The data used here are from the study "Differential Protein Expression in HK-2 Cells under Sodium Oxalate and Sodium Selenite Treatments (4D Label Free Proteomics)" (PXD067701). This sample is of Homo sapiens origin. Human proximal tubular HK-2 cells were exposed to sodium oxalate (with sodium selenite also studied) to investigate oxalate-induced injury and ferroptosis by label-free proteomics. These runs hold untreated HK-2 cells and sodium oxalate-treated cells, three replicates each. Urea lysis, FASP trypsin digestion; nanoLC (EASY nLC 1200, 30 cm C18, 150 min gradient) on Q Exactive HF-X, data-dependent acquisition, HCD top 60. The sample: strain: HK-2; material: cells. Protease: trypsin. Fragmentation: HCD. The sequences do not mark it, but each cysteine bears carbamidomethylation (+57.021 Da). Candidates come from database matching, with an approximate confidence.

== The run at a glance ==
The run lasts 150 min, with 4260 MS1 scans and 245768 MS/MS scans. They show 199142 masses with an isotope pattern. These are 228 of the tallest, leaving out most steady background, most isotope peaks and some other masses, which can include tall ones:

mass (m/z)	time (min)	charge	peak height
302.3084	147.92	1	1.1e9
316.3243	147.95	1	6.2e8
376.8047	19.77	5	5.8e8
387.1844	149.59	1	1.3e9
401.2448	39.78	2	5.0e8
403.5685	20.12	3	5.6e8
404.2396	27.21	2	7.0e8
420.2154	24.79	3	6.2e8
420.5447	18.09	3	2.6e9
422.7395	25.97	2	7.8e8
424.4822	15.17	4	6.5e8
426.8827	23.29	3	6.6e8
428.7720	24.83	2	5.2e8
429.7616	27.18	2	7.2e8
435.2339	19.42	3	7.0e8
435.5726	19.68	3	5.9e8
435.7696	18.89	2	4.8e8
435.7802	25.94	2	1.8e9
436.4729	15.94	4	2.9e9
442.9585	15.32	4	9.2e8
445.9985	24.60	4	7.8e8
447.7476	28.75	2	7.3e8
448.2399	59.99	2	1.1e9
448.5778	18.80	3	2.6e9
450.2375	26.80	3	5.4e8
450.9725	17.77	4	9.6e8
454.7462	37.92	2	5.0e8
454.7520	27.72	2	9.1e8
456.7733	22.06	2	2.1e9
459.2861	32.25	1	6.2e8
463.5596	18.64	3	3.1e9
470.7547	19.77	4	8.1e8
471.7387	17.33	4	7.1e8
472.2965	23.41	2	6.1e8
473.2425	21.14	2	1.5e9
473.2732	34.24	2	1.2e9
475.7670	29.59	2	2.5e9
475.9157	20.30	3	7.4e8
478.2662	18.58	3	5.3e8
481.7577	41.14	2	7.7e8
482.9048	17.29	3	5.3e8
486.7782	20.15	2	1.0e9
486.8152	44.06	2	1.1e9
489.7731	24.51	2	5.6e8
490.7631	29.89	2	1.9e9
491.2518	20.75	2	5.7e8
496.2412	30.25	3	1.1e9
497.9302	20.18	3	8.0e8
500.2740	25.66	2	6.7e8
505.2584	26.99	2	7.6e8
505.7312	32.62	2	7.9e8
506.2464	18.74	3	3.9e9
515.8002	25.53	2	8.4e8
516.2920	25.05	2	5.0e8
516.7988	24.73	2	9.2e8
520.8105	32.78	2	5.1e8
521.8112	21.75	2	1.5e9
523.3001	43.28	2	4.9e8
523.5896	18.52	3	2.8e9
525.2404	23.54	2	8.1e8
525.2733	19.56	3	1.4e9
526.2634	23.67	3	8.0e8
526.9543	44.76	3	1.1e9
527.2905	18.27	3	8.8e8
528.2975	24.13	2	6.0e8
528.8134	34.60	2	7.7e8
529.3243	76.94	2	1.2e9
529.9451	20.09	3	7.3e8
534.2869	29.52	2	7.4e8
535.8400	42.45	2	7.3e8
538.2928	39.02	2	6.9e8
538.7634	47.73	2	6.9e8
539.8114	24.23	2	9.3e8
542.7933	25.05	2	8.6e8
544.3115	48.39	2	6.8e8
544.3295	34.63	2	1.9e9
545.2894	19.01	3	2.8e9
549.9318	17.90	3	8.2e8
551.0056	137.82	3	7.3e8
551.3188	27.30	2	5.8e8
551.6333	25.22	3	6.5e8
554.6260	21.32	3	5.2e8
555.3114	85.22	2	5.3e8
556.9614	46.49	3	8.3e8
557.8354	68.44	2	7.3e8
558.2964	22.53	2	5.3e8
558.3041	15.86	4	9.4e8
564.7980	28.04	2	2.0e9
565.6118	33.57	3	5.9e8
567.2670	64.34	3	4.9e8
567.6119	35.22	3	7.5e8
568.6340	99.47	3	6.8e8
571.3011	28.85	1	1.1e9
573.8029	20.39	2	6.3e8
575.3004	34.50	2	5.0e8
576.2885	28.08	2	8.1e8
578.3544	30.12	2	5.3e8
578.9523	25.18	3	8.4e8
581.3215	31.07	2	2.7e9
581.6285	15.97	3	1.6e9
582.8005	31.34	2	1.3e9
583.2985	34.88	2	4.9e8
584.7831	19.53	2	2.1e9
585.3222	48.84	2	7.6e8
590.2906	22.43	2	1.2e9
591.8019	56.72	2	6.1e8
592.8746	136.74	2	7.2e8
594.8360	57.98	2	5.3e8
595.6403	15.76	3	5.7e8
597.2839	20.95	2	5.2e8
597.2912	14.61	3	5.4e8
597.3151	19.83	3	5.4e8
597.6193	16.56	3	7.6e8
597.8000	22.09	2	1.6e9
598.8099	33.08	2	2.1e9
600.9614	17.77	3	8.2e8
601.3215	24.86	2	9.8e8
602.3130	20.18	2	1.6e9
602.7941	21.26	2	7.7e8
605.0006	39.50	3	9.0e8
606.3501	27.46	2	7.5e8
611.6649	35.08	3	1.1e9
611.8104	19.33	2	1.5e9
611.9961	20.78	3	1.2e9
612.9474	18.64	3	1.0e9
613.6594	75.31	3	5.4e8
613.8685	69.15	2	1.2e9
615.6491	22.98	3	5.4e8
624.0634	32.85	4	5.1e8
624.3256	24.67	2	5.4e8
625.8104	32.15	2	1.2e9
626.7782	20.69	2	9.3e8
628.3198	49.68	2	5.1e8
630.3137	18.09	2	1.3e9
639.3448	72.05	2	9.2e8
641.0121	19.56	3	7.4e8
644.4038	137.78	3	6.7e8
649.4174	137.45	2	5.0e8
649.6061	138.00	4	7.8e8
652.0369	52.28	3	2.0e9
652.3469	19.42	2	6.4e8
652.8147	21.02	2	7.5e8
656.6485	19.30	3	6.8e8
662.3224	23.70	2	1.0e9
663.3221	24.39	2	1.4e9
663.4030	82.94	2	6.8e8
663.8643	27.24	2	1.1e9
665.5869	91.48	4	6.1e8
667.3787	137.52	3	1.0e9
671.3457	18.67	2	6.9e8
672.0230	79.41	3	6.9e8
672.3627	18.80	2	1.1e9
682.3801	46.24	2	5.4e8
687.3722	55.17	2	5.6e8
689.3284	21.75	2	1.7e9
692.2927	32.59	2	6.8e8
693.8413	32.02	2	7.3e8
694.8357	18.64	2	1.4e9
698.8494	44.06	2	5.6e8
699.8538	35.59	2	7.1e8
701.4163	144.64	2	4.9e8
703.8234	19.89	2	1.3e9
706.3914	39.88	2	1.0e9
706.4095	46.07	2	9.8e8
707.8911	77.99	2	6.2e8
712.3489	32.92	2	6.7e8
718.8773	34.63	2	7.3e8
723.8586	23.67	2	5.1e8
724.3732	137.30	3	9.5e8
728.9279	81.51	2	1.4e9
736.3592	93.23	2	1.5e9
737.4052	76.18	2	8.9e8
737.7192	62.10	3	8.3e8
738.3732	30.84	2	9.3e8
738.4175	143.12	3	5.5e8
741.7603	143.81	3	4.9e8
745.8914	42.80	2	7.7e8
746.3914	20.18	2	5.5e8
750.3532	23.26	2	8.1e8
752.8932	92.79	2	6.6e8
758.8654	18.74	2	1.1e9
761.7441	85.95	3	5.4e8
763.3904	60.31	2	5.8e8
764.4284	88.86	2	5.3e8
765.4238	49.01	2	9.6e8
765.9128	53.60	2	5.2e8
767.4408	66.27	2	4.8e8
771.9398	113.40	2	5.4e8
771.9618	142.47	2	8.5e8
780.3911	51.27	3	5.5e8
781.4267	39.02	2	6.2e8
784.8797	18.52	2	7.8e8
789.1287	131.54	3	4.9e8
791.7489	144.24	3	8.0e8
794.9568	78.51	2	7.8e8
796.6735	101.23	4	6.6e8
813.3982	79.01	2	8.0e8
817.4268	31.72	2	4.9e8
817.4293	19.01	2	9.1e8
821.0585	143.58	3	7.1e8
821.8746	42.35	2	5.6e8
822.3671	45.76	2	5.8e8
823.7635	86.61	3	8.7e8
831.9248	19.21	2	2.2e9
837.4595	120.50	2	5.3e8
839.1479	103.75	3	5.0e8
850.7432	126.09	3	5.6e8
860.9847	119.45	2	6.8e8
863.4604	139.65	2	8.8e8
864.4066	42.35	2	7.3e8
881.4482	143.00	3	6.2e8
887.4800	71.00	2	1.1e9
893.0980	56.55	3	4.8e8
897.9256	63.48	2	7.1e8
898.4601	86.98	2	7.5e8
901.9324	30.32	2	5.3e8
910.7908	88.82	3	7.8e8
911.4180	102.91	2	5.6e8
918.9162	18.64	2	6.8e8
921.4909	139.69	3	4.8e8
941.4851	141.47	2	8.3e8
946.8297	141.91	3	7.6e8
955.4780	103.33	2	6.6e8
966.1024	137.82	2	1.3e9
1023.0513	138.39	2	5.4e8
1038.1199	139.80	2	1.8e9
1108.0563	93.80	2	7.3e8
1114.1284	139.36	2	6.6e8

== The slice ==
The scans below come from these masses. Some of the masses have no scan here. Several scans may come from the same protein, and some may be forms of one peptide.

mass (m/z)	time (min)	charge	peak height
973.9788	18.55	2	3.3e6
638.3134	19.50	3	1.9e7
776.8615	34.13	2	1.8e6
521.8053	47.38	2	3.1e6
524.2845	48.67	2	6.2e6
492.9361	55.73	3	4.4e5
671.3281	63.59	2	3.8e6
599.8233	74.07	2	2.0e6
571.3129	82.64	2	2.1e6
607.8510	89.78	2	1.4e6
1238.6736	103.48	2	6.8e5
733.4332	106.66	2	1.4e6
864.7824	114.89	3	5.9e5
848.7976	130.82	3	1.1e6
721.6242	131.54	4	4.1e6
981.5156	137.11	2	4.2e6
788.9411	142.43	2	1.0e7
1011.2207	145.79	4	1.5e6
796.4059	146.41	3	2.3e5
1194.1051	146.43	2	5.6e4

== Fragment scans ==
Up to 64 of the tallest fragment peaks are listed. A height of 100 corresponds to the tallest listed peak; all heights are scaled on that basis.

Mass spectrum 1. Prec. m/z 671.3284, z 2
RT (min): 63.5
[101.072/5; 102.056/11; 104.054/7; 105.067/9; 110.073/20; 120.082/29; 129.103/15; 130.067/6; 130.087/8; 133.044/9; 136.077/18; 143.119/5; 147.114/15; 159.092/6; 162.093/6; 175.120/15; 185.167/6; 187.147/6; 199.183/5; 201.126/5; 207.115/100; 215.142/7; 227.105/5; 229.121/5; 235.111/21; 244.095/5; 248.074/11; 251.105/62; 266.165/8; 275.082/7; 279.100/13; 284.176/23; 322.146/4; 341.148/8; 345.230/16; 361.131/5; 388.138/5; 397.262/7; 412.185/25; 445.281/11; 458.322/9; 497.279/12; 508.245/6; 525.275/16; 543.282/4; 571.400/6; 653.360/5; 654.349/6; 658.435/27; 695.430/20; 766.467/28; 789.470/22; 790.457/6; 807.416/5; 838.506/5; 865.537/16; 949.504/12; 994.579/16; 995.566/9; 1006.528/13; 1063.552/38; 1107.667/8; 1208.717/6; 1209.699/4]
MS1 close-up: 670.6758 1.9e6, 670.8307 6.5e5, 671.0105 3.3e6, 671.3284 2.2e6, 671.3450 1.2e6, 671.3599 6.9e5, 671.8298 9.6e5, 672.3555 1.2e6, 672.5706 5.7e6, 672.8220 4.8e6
Proposed peptide: DYGGCMSLIAVR
Conf.: 99%
Runners-up: none
Source protein: Ephrin type-B receptor 2 (EPHB2, P29323)
Peak identities: 104.054 imm. M; 133.044 imm. C(cam); 136.077 imm. Y; 175.120 y1; 251.105 a2; 275.082 int GGC; 279.100 b2; 345.230 y3; 458.322 y4; 571.400 y5; 658.435 y6; 789.470 y7; 949.504 y8; 1006.528 y9; 1063.552 y10

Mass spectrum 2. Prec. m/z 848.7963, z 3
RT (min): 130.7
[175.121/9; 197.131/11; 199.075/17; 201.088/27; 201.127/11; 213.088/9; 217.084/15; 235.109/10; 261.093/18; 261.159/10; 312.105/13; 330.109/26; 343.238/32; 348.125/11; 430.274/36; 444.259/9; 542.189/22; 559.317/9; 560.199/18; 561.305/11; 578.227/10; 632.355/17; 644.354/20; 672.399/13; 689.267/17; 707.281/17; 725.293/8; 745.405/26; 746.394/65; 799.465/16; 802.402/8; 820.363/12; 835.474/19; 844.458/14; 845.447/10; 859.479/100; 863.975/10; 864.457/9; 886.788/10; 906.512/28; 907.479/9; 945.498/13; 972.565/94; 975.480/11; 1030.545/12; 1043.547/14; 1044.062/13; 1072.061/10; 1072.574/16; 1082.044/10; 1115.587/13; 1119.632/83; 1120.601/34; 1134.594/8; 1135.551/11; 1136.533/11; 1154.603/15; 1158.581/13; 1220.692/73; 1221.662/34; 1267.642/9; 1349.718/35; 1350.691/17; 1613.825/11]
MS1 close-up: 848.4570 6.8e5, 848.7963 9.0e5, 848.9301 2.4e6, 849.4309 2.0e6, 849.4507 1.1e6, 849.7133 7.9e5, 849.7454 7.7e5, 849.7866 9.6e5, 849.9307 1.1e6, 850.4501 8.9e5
Proposed peptide: AELSGPVYLDLNLQDIQEEIRK isolated at M+1
Conf.: 90%
Runners-up: none
Source protein: Nesprin-1 (SYNE1, Q8NF91)
Peak identities: 201.088 b2; 863.975 y14 2+; 945.498 y15 2+; 1030.545 y8; 1043.547 y17 2+; 1072.061 y18 2+; 1115.587 y19 2+; 1158.581 b11; 1613.825 y13

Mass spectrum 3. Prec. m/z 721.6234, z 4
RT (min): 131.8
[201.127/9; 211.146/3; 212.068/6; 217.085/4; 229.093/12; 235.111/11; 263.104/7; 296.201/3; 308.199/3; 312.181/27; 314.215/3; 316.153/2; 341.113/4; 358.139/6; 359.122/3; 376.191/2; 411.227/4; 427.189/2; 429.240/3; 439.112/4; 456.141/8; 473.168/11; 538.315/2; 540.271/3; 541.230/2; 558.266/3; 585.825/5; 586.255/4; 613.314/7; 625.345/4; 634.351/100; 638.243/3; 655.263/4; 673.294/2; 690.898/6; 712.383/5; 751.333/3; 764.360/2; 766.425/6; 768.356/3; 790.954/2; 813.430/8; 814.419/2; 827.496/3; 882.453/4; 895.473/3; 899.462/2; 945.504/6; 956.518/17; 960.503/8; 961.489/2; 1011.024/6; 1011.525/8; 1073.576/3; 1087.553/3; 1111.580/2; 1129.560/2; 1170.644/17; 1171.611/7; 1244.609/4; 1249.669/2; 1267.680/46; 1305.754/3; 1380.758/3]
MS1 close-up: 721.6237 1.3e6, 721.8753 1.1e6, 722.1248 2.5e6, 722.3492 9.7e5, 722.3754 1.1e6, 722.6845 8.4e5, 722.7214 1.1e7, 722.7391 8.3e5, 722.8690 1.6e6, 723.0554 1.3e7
Proposed peptide: DFLSEASIMGQFDHPNVIHLEGVVTK
Conf.: 60%
Runners-up: none
Source protein: Ephrin type-B receptor 2 (EPHB2, P29323), if the peptide is right
Peak identities: 235.111 a2; 263.104 b2; 376.191 b3; 945.504 y17 2+; 1011.024 y18 2+; 1011.525 y18 2+ isotope; 1305.754 y12

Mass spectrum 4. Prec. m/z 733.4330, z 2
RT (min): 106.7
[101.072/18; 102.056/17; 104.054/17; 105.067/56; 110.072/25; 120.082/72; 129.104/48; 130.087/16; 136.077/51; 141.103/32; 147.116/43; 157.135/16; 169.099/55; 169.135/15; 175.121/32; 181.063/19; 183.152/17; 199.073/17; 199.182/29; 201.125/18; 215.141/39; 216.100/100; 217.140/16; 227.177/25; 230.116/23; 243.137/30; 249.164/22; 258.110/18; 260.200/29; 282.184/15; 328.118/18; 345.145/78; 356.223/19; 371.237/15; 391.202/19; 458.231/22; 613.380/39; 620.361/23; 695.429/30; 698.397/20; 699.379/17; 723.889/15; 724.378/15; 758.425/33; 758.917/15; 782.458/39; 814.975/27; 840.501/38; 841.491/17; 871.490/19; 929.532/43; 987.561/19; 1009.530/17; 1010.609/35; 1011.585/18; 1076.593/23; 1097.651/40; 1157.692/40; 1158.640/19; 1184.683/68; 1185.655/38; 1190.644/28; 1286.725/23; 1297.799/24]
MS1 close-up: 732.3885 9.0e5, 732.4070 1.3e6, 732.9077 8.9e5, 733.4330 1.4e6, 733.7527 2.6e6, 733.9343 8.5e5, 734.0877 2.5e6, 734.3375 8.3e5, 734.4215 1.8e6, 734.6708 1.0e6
Proposed peptide: APLSSGINLPLLDR
Conf.: 90%
Runners-up: none
Source protein: Ephrin type-B receptor 2 (EPHB2, P29323)
Peak identities: 141.103 a2; 169.099 b2; 175.121 y1; 282.184 b3; 613.380 y5; 840.501 y7; 1010.609 y9; 1097.651 y10; 1184.683 y11

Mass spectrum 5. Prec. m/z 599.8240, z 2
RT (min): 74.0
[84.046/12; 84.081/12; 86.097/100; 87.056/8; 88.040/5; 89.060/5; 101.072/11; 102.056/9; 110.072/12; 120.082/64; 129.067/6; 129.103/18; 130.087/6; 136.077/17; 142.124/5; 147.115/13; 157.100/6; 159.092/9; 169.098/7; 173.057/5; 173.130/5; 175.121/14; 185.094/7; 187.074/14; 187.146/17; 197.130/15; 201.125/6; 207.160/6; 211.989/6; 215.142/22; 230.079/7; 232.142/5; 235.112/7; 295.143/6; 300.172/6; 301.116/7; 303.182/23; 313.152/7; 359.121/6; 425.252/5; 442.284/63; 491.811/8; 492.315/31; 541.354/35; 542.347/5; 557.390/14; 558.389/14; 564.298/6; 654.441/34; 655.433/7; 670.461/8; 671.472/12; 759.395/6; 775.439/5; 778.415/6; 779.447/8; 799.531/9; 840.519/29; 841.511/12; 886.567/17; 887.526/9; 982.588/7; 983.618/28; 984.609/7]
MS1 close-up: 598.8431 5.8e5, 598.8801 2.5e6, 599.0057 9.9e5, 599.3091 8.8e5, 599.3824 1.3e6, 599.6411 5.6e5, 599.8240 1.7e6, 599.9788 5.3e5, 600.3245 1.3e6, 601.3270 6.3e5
Proposed peptide: GDGEWLVPIGR
Conf.: 99%
Runners-up: none
Source protein: Ephrin type-B receptor 2 (EPHB2, P29323)
Peak identities: 84.046 imm. E-H2O; 86.097 imm. L/I; 88.040 imm. D; 102.056 imm. E; 159.092 imm. W; 173.057 b2; 175.121 y1; 230.079 b3; 232.142 y2; 359.121 b4; 425.252 y4-NH3; 442.284 y4; 541.354 y5; 654.441 y6; 840.519 y7

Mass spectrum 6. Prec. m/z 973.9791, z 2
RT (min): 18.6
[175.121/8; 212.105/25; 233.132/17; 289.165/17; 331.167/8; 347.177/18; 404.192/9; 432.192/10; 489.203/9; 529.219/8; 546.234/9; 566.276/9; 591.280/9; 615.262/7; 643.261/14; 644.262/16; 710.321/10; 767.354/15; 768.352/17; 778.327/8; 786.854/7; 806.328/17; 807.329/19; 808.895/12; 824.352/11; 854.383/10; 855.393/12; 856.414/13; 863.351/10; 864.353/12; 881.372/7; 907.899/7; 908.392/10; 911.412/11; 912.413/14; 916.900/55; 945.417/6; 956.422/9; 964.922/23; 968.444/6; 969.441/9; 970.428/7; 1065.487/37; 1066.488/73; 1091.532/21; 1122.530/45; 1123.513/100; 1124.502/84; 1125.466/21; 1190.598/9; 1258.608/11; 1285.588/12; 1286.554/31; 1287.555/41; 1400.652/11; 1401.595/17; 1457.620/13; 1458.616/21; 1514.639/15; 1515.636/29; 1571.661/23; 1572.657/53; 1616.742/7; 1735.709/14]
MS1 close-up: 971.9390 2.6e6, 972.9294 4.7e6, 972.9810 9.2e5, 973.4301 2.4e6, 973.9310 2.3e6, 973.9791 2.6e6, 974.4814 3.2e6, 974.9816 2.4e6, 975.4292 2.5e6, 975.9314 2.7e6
Proposed peptide: SKDPNSQVGACIVNSENK
Conf.: 60%
Runners-up: none
Source protein: Deoxycytidylate deaminase (DCTD, P32321), if the peptide is right
Peak identities: 331.167 b3; 591.280 y5; 808.895 y15 2+; 856.414 b8; 1091.532 y10; 1190.598 y11

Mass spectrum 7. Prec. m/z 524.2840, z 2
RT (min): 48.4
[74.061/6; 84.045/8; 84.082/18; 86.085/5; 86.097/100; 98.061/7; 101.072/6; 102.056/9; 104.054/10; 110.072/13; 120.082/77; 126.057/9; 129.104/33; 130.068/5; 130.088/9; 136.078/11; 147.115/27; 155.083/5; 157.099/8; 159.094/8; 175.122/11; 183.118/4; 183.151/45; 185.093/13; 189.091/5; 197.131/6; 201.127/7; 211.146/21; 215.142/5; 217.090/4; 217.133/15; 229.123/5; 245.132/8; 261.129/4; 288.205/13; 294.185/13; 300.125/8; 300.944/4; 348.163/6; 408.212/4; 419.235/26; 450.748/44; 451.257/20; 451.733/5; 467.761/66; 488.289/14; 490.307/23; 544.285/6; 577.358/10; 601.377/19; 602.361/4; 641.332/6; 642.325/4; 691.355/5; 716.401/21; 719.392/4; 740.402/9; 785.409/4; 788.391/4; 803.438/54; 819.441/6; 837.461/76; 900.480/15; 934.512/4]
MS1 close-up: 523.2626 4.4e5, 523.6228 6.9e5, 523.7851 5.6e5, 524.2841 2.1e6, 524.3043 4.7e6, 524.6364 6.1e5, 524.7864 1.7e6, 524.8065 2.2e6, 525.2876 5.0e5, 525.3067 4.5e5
Proposed peptide: FPSDLAELR
Conf.: 99%
Runners-up: none
Source protein: Transmembrane protein 41A (TMEM41A, Q96HV5)
Peak identities: 84.045 imm. E-H2O; 86.097 imm. L/I; 102.056 imm. E; 120.082 imm. F; 175.122 y1; 217.133 a2; 245.132 b2; 288.205 y2; 300.125 int PSD; 450.748 y8 2+; 488.289 y4; 601.377 y5; 716.401 y6; 785.409 y7-H2O; 803.438 y7; 900.480 y8

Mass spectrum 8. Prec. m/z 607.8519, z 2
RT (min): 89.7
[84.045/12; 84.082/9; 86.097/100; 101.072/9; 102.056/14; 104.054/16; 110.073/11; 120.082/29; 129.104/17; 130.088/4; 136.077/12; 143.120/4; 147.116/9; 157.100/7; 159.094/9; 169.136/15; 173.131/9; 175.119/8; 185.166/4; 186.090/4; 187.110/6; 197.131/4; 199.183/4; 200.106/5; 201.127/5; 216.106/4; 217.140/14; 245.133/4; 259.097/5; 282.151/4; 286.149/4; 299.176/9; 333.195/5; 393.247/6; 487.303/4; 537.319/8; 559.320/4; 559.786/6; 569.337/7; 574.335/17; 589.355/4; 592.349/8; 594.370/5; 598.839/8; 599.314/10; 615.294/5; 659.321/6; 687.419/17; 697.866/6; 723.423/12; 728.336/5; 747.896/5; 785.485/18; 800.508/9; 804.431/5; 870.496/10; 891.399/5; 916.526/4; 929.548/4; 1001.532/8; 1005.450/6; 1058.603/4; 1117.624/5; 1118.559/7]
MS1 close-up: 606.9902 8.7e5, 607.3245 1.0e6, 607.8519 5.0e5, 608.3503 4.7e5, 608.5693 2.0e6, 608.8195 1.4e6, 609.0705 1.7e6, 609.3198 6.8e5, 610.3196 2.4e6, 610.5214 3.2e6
Proposed peptide: GVEELISALQR
Conf.: 95%
Runners-up: none
Source protein: Nitric oxide-associated protein 1 (NOA1, Q8NC60)
Peak identities: 84.045 imm. E-H2O; 86.097 imm. L/I; 101.072 imm. Q; 102.056 imm. E; 129.104 a2; 157.100 b2; 175.119 y1; 286.149 y2-NH3; 487.303 y4; 574.335 y5; 598.839 precursor-H2O 2+; 687.419 y6; 800.508 y7; 929.548 y8; 1058.603 y9

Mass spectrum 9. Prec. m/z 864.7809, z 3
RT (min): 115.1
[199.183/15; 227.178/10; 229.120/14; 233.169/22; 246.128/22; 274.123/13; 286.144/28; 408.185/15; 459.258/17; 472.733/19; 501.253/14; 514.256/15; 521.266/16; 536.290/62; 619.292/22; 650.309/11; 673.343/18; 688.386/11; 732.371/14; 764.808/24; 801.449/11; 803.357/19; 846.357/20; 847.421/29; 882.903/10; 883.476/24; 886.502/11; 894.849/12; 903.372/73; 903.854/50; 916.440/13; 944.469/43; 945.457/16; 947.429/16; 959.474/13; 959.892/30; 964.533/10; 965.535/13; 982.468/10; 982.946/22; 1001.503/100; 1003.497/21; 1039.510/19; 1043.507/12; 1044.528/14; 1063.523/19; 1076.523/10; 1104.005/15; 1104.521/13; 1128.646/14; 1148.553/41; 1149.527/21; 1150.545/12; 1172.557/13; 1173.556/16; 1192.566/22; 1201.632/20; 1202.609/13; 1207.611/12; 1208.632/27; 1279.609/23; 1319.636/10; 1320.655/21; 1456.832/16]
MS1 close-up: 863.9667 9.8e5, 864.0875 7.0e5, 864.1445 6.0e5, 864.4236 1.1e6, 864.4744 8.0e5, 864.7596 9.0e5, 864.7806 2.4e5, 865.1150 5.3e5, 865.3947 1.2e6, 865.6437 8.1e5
Proposed peptide: unknown

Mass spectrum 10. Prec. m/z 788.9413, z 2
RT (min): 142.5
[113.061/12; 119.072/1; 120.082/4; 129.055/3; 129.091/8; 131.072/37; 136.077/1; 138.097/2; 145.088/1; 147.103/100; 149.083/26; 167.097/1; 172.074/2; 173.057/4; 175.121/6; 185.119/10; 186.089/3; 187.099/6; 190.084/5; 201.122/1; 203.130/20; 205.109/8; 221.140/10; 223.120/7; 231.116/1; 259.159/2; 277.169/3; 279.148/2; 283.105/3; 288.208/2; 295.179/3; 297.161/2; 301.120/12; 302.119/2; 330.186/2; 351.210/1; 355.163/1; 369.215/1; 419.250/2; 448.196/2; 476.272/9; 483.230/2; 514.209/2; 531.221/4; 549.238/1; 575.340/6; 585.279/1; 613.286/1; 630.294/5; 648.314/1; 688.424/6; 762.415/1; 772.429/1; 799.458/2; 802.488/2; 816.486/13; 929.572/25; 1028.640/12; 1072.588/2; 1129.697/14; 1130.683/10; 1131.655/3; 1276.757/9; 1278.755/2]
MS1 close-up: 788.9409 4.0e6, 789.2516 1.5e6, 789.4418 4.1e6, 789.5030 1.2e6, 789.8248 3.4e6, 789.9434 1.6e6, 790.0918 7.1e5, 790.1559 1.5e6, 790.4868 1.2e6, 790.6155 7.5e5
Proposed peptide: DGQFTVIQLVGMLR
Conf.: 99%
Runners-up: none
Source protein: Ephrin type-B receptor 2 (EPHB2, P29323) (or a close relative)
Peak identities: 120.082 imm. F; 173.057 b2; 175.121 y1; 283.105 b3-H2O; 288.208 y2; 301.120 b3; 419.250 y3; 448.196 b4; 476.272 y4; 531.221 b5-H2O; 549.238 b5; 575.340 y5; 630.294 b6-H2O; 648.314 b6; 688.424 y6; 799.458 y7-NH3; 816.486 y7; 929.572 y8; 1028.640 y9; 1129.697 y10; 1276.757 y11

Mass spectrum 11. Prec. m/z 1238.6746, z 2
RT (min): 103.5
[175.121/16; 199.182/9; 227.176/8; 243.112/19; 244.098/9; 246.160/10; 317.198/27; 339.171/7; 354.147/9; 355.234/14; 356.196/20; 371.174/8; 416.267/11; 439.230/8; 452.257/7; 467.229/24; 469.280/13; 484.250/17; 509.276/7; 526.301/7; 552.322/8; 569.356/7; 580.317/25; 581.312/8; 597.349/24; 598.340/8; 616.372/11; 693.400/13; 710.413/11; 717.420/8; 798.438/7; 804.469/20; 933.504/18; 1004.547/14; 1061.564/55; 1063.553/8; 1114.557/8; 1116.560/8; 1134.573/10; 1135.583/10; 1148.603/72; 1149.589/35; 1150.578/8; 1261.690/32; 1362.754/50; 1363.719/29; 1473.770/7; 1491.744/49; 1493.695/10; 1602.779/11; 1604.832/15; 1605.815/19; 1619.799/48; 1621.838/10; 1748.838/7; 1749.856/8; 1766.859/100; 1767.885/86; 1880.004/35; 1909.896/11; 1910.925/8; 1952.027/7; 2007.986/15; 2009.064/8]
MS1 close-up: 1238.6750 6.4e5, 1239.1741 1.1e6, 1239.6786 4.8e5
Proposed peptide: IIQNGAIFQETLSGAESTSLVAAR
Conf.: 99%
Runners-up: none
Source protein: Ephrin type-B receptor 2 (EPHB2, P29323)
Peak identities: 175.121 y1; 199.182 a2; 227.176 b2; 243.112 int QN; 246.160 y2; 317.198 y3; 355.234 b3; 356.196 int IQN; 416.267 y4; 452.257 b4-NH3; 469.280 b4; 509.276 b5-NH3; 526.301 b5; 580.317 b6-NH3; 597.349 b6; 616.372 y6; 693.400 b7-NH3; 710.413 b7; 717.420 y7; 804.469 y8; 933.504 y9; 1004.547 y10; 1061.564 y11; 1116.560 y22-H2O 2+; 1148.603 y12; 1261.690 y13; 1362.754 y14; 1473.770 y15-H2O; 1491.744 y15; 1602.779 y16-NH3; 1619.799 y16; 1749.856 y17-NH3; 1766.859 y17; 1880.004 y18

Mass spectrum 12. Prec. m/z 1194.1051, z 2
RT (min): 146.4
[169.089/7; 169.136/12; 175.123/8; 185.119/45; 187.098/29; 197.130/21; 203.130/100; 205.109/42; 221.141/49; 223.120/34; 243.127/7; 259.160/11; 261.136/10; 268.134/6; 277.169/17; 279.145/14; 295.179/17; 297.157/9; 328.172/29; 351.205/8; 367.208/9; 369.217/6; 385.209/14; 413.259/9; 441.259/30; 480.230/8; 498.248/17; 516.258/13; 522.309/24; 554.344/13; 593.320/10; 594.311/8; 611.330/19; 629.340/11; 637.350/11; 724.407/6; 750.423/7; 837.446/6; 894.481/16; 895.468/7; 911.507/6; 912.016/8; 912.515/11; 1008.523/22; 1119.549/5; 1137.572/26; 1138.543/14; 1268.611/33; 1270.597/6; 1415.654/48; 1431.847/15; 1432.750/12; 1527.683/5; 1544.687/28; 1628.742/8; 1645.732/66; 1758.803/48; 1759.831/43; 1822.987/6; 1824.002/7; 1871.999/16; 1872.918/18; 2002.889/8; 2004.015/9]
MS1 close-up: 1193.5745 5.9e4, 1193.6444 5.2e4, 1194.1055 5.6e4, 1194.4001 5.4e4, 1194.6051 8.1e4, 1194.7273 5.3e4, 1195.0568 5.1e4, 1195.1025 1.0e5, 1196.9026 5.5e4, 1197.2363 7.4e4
Proposed peptide: STPVMIITEFMENGSLDSFLR
Conf.: 99%
Runners-up: none
Source protein: Ephrin type-B receptor 2 (EPHB2, P29323)
Peak identities: 175.123 y1; 268.134 b3-H2O; 328.172 int PVM; 367.208 b4-H2O; 385.209 b4; 441.259 int PVMI; 498.248 b5-H2O; 516.258 b5; 522.309 y4; 554.344 int PVMII; 611.330 b6-H2O; 629.340 b6; 637.350 y5; 724.407 b7-H2O; 750.423 y6; 837.446 y7; 894.481 y8; 1008.523 y9; 1119.549 y10-H2O; 1137.572 y10; 1268.611 y11; 1415.654 y12; 1527.683 y13-NH3; 1544.687 y13; 1628.742 y14-NH3; 1645.732 y14; 1758.803 y15

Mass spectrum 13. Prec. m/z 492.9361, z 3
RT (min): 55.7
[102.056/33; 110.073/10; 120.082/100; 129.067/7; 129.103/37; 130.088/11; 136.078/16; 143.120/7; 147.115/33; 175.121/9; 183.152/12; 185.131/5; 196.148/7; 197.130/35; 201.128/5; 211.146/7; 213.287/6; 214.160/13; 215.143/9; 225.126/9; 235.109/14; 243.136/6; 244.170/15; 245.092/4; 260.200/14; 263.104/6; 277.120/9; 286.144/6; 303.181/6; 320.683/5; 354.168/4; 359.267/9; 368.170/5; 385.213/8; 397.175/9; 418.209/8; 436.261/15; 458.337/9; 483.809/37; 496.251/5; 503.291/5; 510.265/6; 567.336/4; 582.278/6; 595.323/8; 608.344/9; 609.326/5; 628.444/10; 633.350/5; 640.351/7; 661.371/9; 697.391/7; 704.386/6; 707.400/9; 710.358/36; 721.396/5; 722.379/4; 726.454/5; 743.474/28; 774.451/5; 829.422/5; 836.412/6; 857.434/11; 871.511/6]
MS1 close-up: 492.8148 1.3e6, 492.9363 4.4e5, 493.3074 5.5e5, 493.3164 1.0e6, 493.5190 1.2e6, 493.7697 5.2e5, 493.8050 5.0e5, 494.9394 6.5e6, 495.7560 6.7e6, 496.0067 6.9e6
Proposed peptide: unidentified

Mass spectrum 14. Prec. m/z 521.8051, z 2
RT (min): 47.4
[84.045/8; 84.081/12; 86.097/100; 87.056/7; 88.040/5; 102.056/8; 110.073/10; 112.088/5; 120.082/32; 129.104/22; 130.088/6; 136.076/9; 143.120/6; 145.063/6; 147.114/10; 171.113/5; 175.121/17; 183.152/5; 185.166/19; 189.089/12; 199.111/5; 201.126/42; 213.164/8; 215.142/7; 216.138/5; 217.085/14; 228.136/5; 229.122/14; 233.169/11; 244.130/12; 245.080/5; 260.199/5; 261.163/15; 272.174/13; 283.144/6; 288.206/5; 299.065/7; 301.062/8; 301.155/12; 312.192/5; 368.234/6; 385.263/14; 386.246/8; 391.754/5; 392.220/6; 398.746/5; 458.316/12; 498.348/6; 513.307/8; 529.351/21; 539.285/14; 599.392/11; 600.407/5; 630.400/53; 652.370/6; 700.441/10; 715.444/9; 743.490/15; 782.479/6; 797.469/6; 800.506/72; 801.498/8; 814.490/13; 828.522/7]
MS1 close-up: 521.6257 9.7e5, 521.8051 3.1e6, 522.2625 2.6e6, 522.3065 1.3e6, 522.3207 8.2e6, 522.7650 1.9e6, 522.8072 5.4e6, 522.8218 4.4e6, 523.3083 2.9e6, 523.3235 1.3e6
Proposed peptide: DLNTTLPIR
Conf.: 98%
Runners-up: none
Source protein: Methyl-CpG-binding domain protein 2 (MBD2, Q9UBB5)
Peak identities: 86.097 imm. L/I; 87.056 imm. N; 88.040 a1; 112.088 imm. R-NH3; 175.121 y1; 201.126 a2; 229.122 b2; 288.206 y2; 368.234 y3-NH3; 385.263 y3; 398.746 y7-H2O 2+; 498.348 y4; 599.392 y5; 700.441 y6; 797.469 y7-NH3; 814.490 y7

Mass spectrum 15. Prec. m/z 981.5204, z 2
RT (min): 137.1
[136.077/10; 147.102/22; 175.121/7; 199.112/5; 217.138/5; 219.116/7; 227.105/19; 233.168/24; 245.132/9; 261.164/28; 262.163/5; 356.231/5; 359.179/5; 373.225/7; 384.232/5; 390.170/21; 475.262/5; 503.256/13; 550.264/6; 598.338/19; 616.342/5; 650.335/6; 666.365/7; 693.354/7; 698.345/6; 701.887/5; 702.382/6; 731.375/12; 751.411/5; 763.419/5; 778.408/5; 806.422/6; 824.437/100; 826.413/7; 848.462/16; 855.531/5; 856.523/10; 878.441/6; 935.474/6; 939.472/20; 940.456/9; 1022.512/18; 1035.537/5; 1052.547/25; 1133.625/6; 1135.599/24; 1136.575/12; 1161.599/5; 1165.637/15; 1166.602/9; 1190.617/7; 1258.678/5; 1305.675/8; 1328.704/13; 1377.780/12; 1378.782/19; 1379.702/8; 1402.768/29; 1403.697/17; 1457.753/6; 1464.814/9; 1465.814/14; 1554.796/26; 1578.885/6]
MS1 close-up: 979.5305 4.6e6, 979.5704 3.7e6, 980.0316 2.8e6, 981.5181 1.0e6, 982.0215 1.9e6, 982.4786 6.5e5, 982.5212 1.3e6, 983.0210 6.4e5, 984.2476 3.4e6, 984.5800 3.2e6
Proposed peptide: FLFPEYILDPEPQPTR
Conf.: 99%
Runners-up: none
Source protein: Nitric oxide-associated protein 1 (NOA1, Q8NC60)
Peak identities: 136.077 imm. Y; 175.121 y1; 233.168 a2; 261.164 b2; 373.225 y3; 390.170 int PEY; 503.256 int PEYI; 598.338 y5; 616.342 int PEYIL; 731.375 int PEYILD; 806.422 y7-H2O; 824.437 y7; 939.472 y8; 1035.537 y9-NH3; 1052.547 y9; 1165.637 y10; 1328.704 y11; 1457.753 y12; 1554.796 y13

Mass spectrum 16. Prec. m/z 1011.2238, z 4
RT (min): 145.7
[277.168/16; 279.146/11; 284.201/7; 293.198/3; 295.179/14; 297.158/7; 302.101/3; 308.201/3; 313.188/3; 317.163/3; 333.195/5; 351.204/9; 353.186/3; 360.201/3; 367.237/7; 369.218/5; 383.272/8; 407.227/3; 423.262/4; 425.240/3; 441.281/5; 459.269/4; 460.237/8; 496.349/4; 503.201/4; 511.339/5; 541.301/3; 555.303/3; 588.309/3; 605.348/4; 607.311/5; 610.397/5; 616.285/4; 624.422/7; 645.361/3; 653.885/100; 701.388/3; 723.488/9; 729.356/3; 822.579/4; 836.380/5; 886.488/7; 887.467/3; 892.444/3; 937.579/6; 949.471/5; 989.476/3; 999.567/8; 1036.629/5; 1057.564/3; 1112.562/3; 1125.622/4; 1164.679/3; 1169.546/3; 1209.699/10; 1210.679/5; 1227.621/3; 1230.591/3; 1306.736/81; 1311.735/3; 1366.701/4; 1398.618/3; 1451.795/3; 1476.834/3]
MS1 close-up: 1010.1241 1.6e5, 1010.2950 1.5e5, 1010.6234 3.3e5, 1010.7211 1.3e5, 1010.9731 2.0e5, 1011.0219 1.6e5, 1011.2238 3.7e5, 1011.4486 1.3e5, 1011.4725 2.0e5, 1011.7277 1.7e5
Proposed peptide: DCAGVILYSAECATQVALDGIQCFGGNGYINDFPMGR isolated at M+2
Conf.: 50%
Runners-up: DCAGVILYSAECATQVALDGIQCFGGN[+0.9840]GYINDFPMGR isolated at M+1, 10%
The extra dalton could be deamidation or an isotope peak.
Source protein: Isovaleryl-CoA dehydrogenase, mitochondrial (IVD, P26440), if the peptide is right
Peak identities (best match): 460.237 y4; 503.201 b5; 607.311 y5; 616.285 b6; 729.356 b7; 836.380 y7; 892.444 b8; 949.471 y8; 1169.546 y10

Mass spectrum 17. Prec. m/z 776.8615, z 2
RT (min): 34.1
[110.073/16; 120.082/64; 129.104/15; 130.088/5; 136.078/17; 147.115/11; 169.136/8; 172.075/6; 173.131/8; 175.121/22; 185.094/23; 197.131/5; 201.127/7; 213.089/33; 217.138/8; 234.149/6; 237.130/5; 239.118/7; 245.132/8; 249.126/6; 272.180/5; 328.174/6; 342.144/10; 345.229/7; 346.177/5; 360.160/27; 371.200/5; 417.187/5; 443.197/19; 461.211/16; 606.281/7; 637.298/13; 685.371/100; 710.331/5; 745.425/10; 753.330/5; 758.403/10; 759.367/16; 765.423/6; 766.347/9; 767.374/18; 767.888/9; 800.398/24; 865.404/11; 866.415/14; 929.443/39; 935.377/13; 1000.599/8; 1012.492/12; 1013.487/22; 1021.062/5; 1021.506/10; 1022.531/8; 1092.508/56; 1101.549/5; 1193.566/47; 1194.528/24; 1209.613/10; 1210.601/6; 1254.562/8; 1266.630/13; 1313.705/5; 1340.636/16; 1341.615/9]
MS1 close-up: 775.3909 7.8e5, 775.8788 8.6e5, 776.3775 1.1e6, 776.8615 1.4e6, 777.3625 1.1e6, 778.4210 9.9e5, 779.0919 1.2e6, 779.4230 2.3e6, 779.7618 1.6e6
Proposed peptide: DPFTYEDPNEAVR
Conf.: 99%
Runners-up: none
Source protein: Ephrin type-B receptor 2 (EPHB2, P29323) (or a close relative)
Peak identities: 120.082 imm. F; 136.078 imm. Y; 175.121 y1; 185.094 a2; 213.089 b2; 217.138 int PF-CO; 245.132 int PF; 249.126 int FT; 345.229 y3; 360.160 b3; 443.197 b4-H2O; 461.211 b4; 685.371 y6; 710.331 y12-H2O 2+; 800.398 y7; 929.443 y8; 1092.508 y9; 1193.566 y10; 1340.636 y11

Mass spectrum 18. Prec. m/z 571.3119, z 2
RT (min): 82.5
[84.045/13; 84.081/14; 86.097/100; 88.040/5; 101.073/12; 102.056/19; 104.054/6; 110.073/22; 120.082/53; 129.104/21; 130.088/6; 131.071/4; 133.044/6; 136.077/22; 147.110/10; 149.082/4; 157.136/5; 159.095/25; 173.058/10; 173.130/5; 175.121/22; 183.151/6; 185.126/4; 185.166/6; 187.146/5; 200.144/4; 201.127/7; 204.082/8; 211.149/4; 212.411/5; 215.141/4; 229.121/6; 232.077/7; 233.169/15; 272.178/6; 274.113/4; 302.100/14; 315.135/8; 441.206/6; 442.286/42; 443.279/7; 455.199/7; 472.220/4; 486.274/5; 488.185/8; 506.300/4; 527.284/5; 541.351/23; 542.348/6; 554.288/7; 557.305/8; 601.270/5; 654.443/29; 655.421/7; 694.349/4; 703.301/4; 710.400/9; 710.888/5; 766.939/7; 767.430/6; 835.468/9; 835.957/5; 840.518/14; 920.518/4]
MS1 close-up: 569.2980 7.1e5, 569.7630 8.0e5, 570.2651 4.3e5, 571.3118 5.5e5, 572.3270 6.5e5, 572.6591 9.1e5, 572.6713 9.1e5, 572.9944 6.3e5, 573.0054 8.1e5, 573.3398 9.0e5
Relative to scan 5, the neutral mass is about 57.02 Da lighter. The peaks in common include scan 5's y1, y4, y5, y6 and y7. Shifted by that mass: scan 5's b3 to 173.058 (b2 here), b4 to 302.100 (b3 here).
Proposed peptide: DGEWLVPIGR
Conf.: 99%
Runners-up: none
Source protein: Ephrin type-B receptor 2 (EPHB2, P29323)
Peak identities: 84.045 imm. E-H2O; 86.097 imm. L/I; 88.040 a1; 102.056 imm. E; 159.095 imm. W; 173.058 b2; 175.121 y1; 302.100 b3; 442.286 y4; 488.185 b4; 541.351 y5; 601.270 b5; 654.443 y6; 840.518 y7

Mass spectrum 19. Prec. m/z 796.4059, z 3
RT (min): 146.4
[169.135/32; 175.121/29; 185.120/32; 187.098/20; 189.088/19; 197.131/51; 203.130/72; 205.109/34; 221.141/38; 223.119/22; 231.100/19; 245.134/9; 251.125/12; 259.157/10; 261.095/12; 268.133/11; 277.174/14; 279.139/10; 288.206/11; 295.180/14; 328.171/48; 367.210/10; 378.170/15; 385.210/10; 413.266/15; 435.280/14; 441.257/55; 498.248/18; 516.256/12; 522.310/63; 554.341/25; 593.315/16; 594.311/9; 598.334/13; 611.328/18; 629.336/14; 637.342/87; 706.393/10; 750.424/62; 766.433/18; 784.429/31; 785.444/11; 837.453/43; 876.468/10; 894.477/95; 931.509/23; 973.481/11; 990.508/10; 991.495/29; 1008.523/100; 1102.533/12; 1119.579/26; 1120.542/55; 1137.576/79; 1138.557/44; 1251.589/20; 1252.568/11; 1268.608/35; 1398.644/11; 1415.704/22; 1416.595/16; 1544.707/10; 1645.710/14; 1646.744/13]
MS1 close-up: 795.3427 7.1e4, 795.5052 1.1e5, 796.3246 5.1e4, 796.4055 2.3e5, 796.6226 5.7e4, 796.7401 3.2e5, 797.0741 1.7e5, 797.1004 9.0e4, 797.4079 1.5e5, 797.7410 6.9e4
The same neutral mass as scan 12, in a different charge state and at about the same time. Shared peaks include scan 12's y5, y6, y7, y8, y9, y10, y11 and y13.
Proposed peptide: STPVMIITEFMENGSLDSFLR
Conf.: 99%
Runners-up: none
Source protein: Ephrin type-B receptor 2 (EPHB2, P29323)
Peak identities: 169.135 int PV-CO; 175.121 y1; 189.088 b2; 197.131 int PV; 231.100 int TE; 245.134 int MI; 261.095 int ME; 268.133 b3-H2O; 288.206 y2; 328.171 int PVM; 378.170 int TEF; 385.210 b4; 435.280 y3; 441.257 int PVMI; 498.248 b5-H2O; 516.256 b5; 522.310 y4; 554.341 int PVMII; 611.328 b6-H2O; 629.336 b6; 637.342 y5; 750.424 y6; 837.453 y7; 876.468 y8-H2O; 894.477 y8; 990.508 y9-H2O; 991.495 y9-NH3; 1008.523 y9; 1119.579 b10; 1120.542 y10-NH3; 1137.576 y10; 1251.589 y11-NH3; 1268.608 y11; 1398.644 y12-NH3; 1415.704 y12; 1544.707 y13

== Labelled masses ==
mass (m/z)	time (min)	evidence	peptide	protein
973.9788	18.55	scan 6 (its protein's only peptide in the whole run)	SKDPNSQVGACIVNSENK (uncertain)	DCTD, if the peptide is right (rests on one peptide)
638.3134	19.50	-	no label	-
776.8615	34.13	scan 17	DPFTYEDPNEAVR	EPHB2 (or a close relative)
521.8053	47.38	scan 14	DLNTTLPIR	MBD2
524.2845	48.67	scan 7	FPSDLAELR	TMEM41A
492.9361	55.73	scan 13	no label	-
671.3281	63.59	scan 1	DYGGCMSLIAVR	EPHB2
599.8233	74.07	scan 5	GDGEWLVPIGR	EPHB2
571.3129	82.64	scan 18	DGEWLVPIGR	EPHB2
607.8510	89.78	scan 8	GVEELISALQR	NOA1
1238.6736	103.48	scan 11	IIQNGAIFQETLSGAESTSLVAAR	EPHB2
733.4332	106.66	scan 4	APLSSGINLPLLDR	EPHB2
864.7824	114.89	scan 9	no label	-
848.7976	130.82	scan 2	AELSGPVYLDLNLQDIQEEIRK isolated at M+1	SYNE1
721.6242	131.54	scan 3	DFLSEASIMGQFDHPNVIHLEGVVTK (uncertain)	EPHB2, if the peptide is right
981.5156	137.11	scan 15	FLFPEYILDPEPQPTR	NOA1
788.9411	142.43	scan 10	DGQFTVIQLVGMLR	EPHB2 (or a close relative)
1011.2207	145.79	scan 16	DCAGVILYSAECATQVALDGIQCFGGNGYINDFPMGR isolated at M+2 (only a guess)	IVD, if the peptide is right
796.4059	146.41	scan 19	STPVMIITEFMENGSLDSFLR	EPHB2
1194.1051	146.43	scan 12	STPVMIITEFMENGSLDSFLR	EPHB2

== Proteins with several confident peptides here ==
- Scans 1, 4, 5, 10, 11, 12, 17, 18 and 19: 8 peptides of Ephrin type-B receptor 2 (EPHB2, P29323). These scans cover residues 180-191, 200-223, 243-253, 598-610, 692-712, 715-728 and 894-907 of its 1055 residues. 2 of the peptides could also come from a close relative. Scan 3 may belong here too.
- Scans 8 and 15: 2 peptides of Nitric oxide-associated protein 1 (NOA1, Q8NC60). These scans cover residues 72-87 and 323-333 of its 698 residues.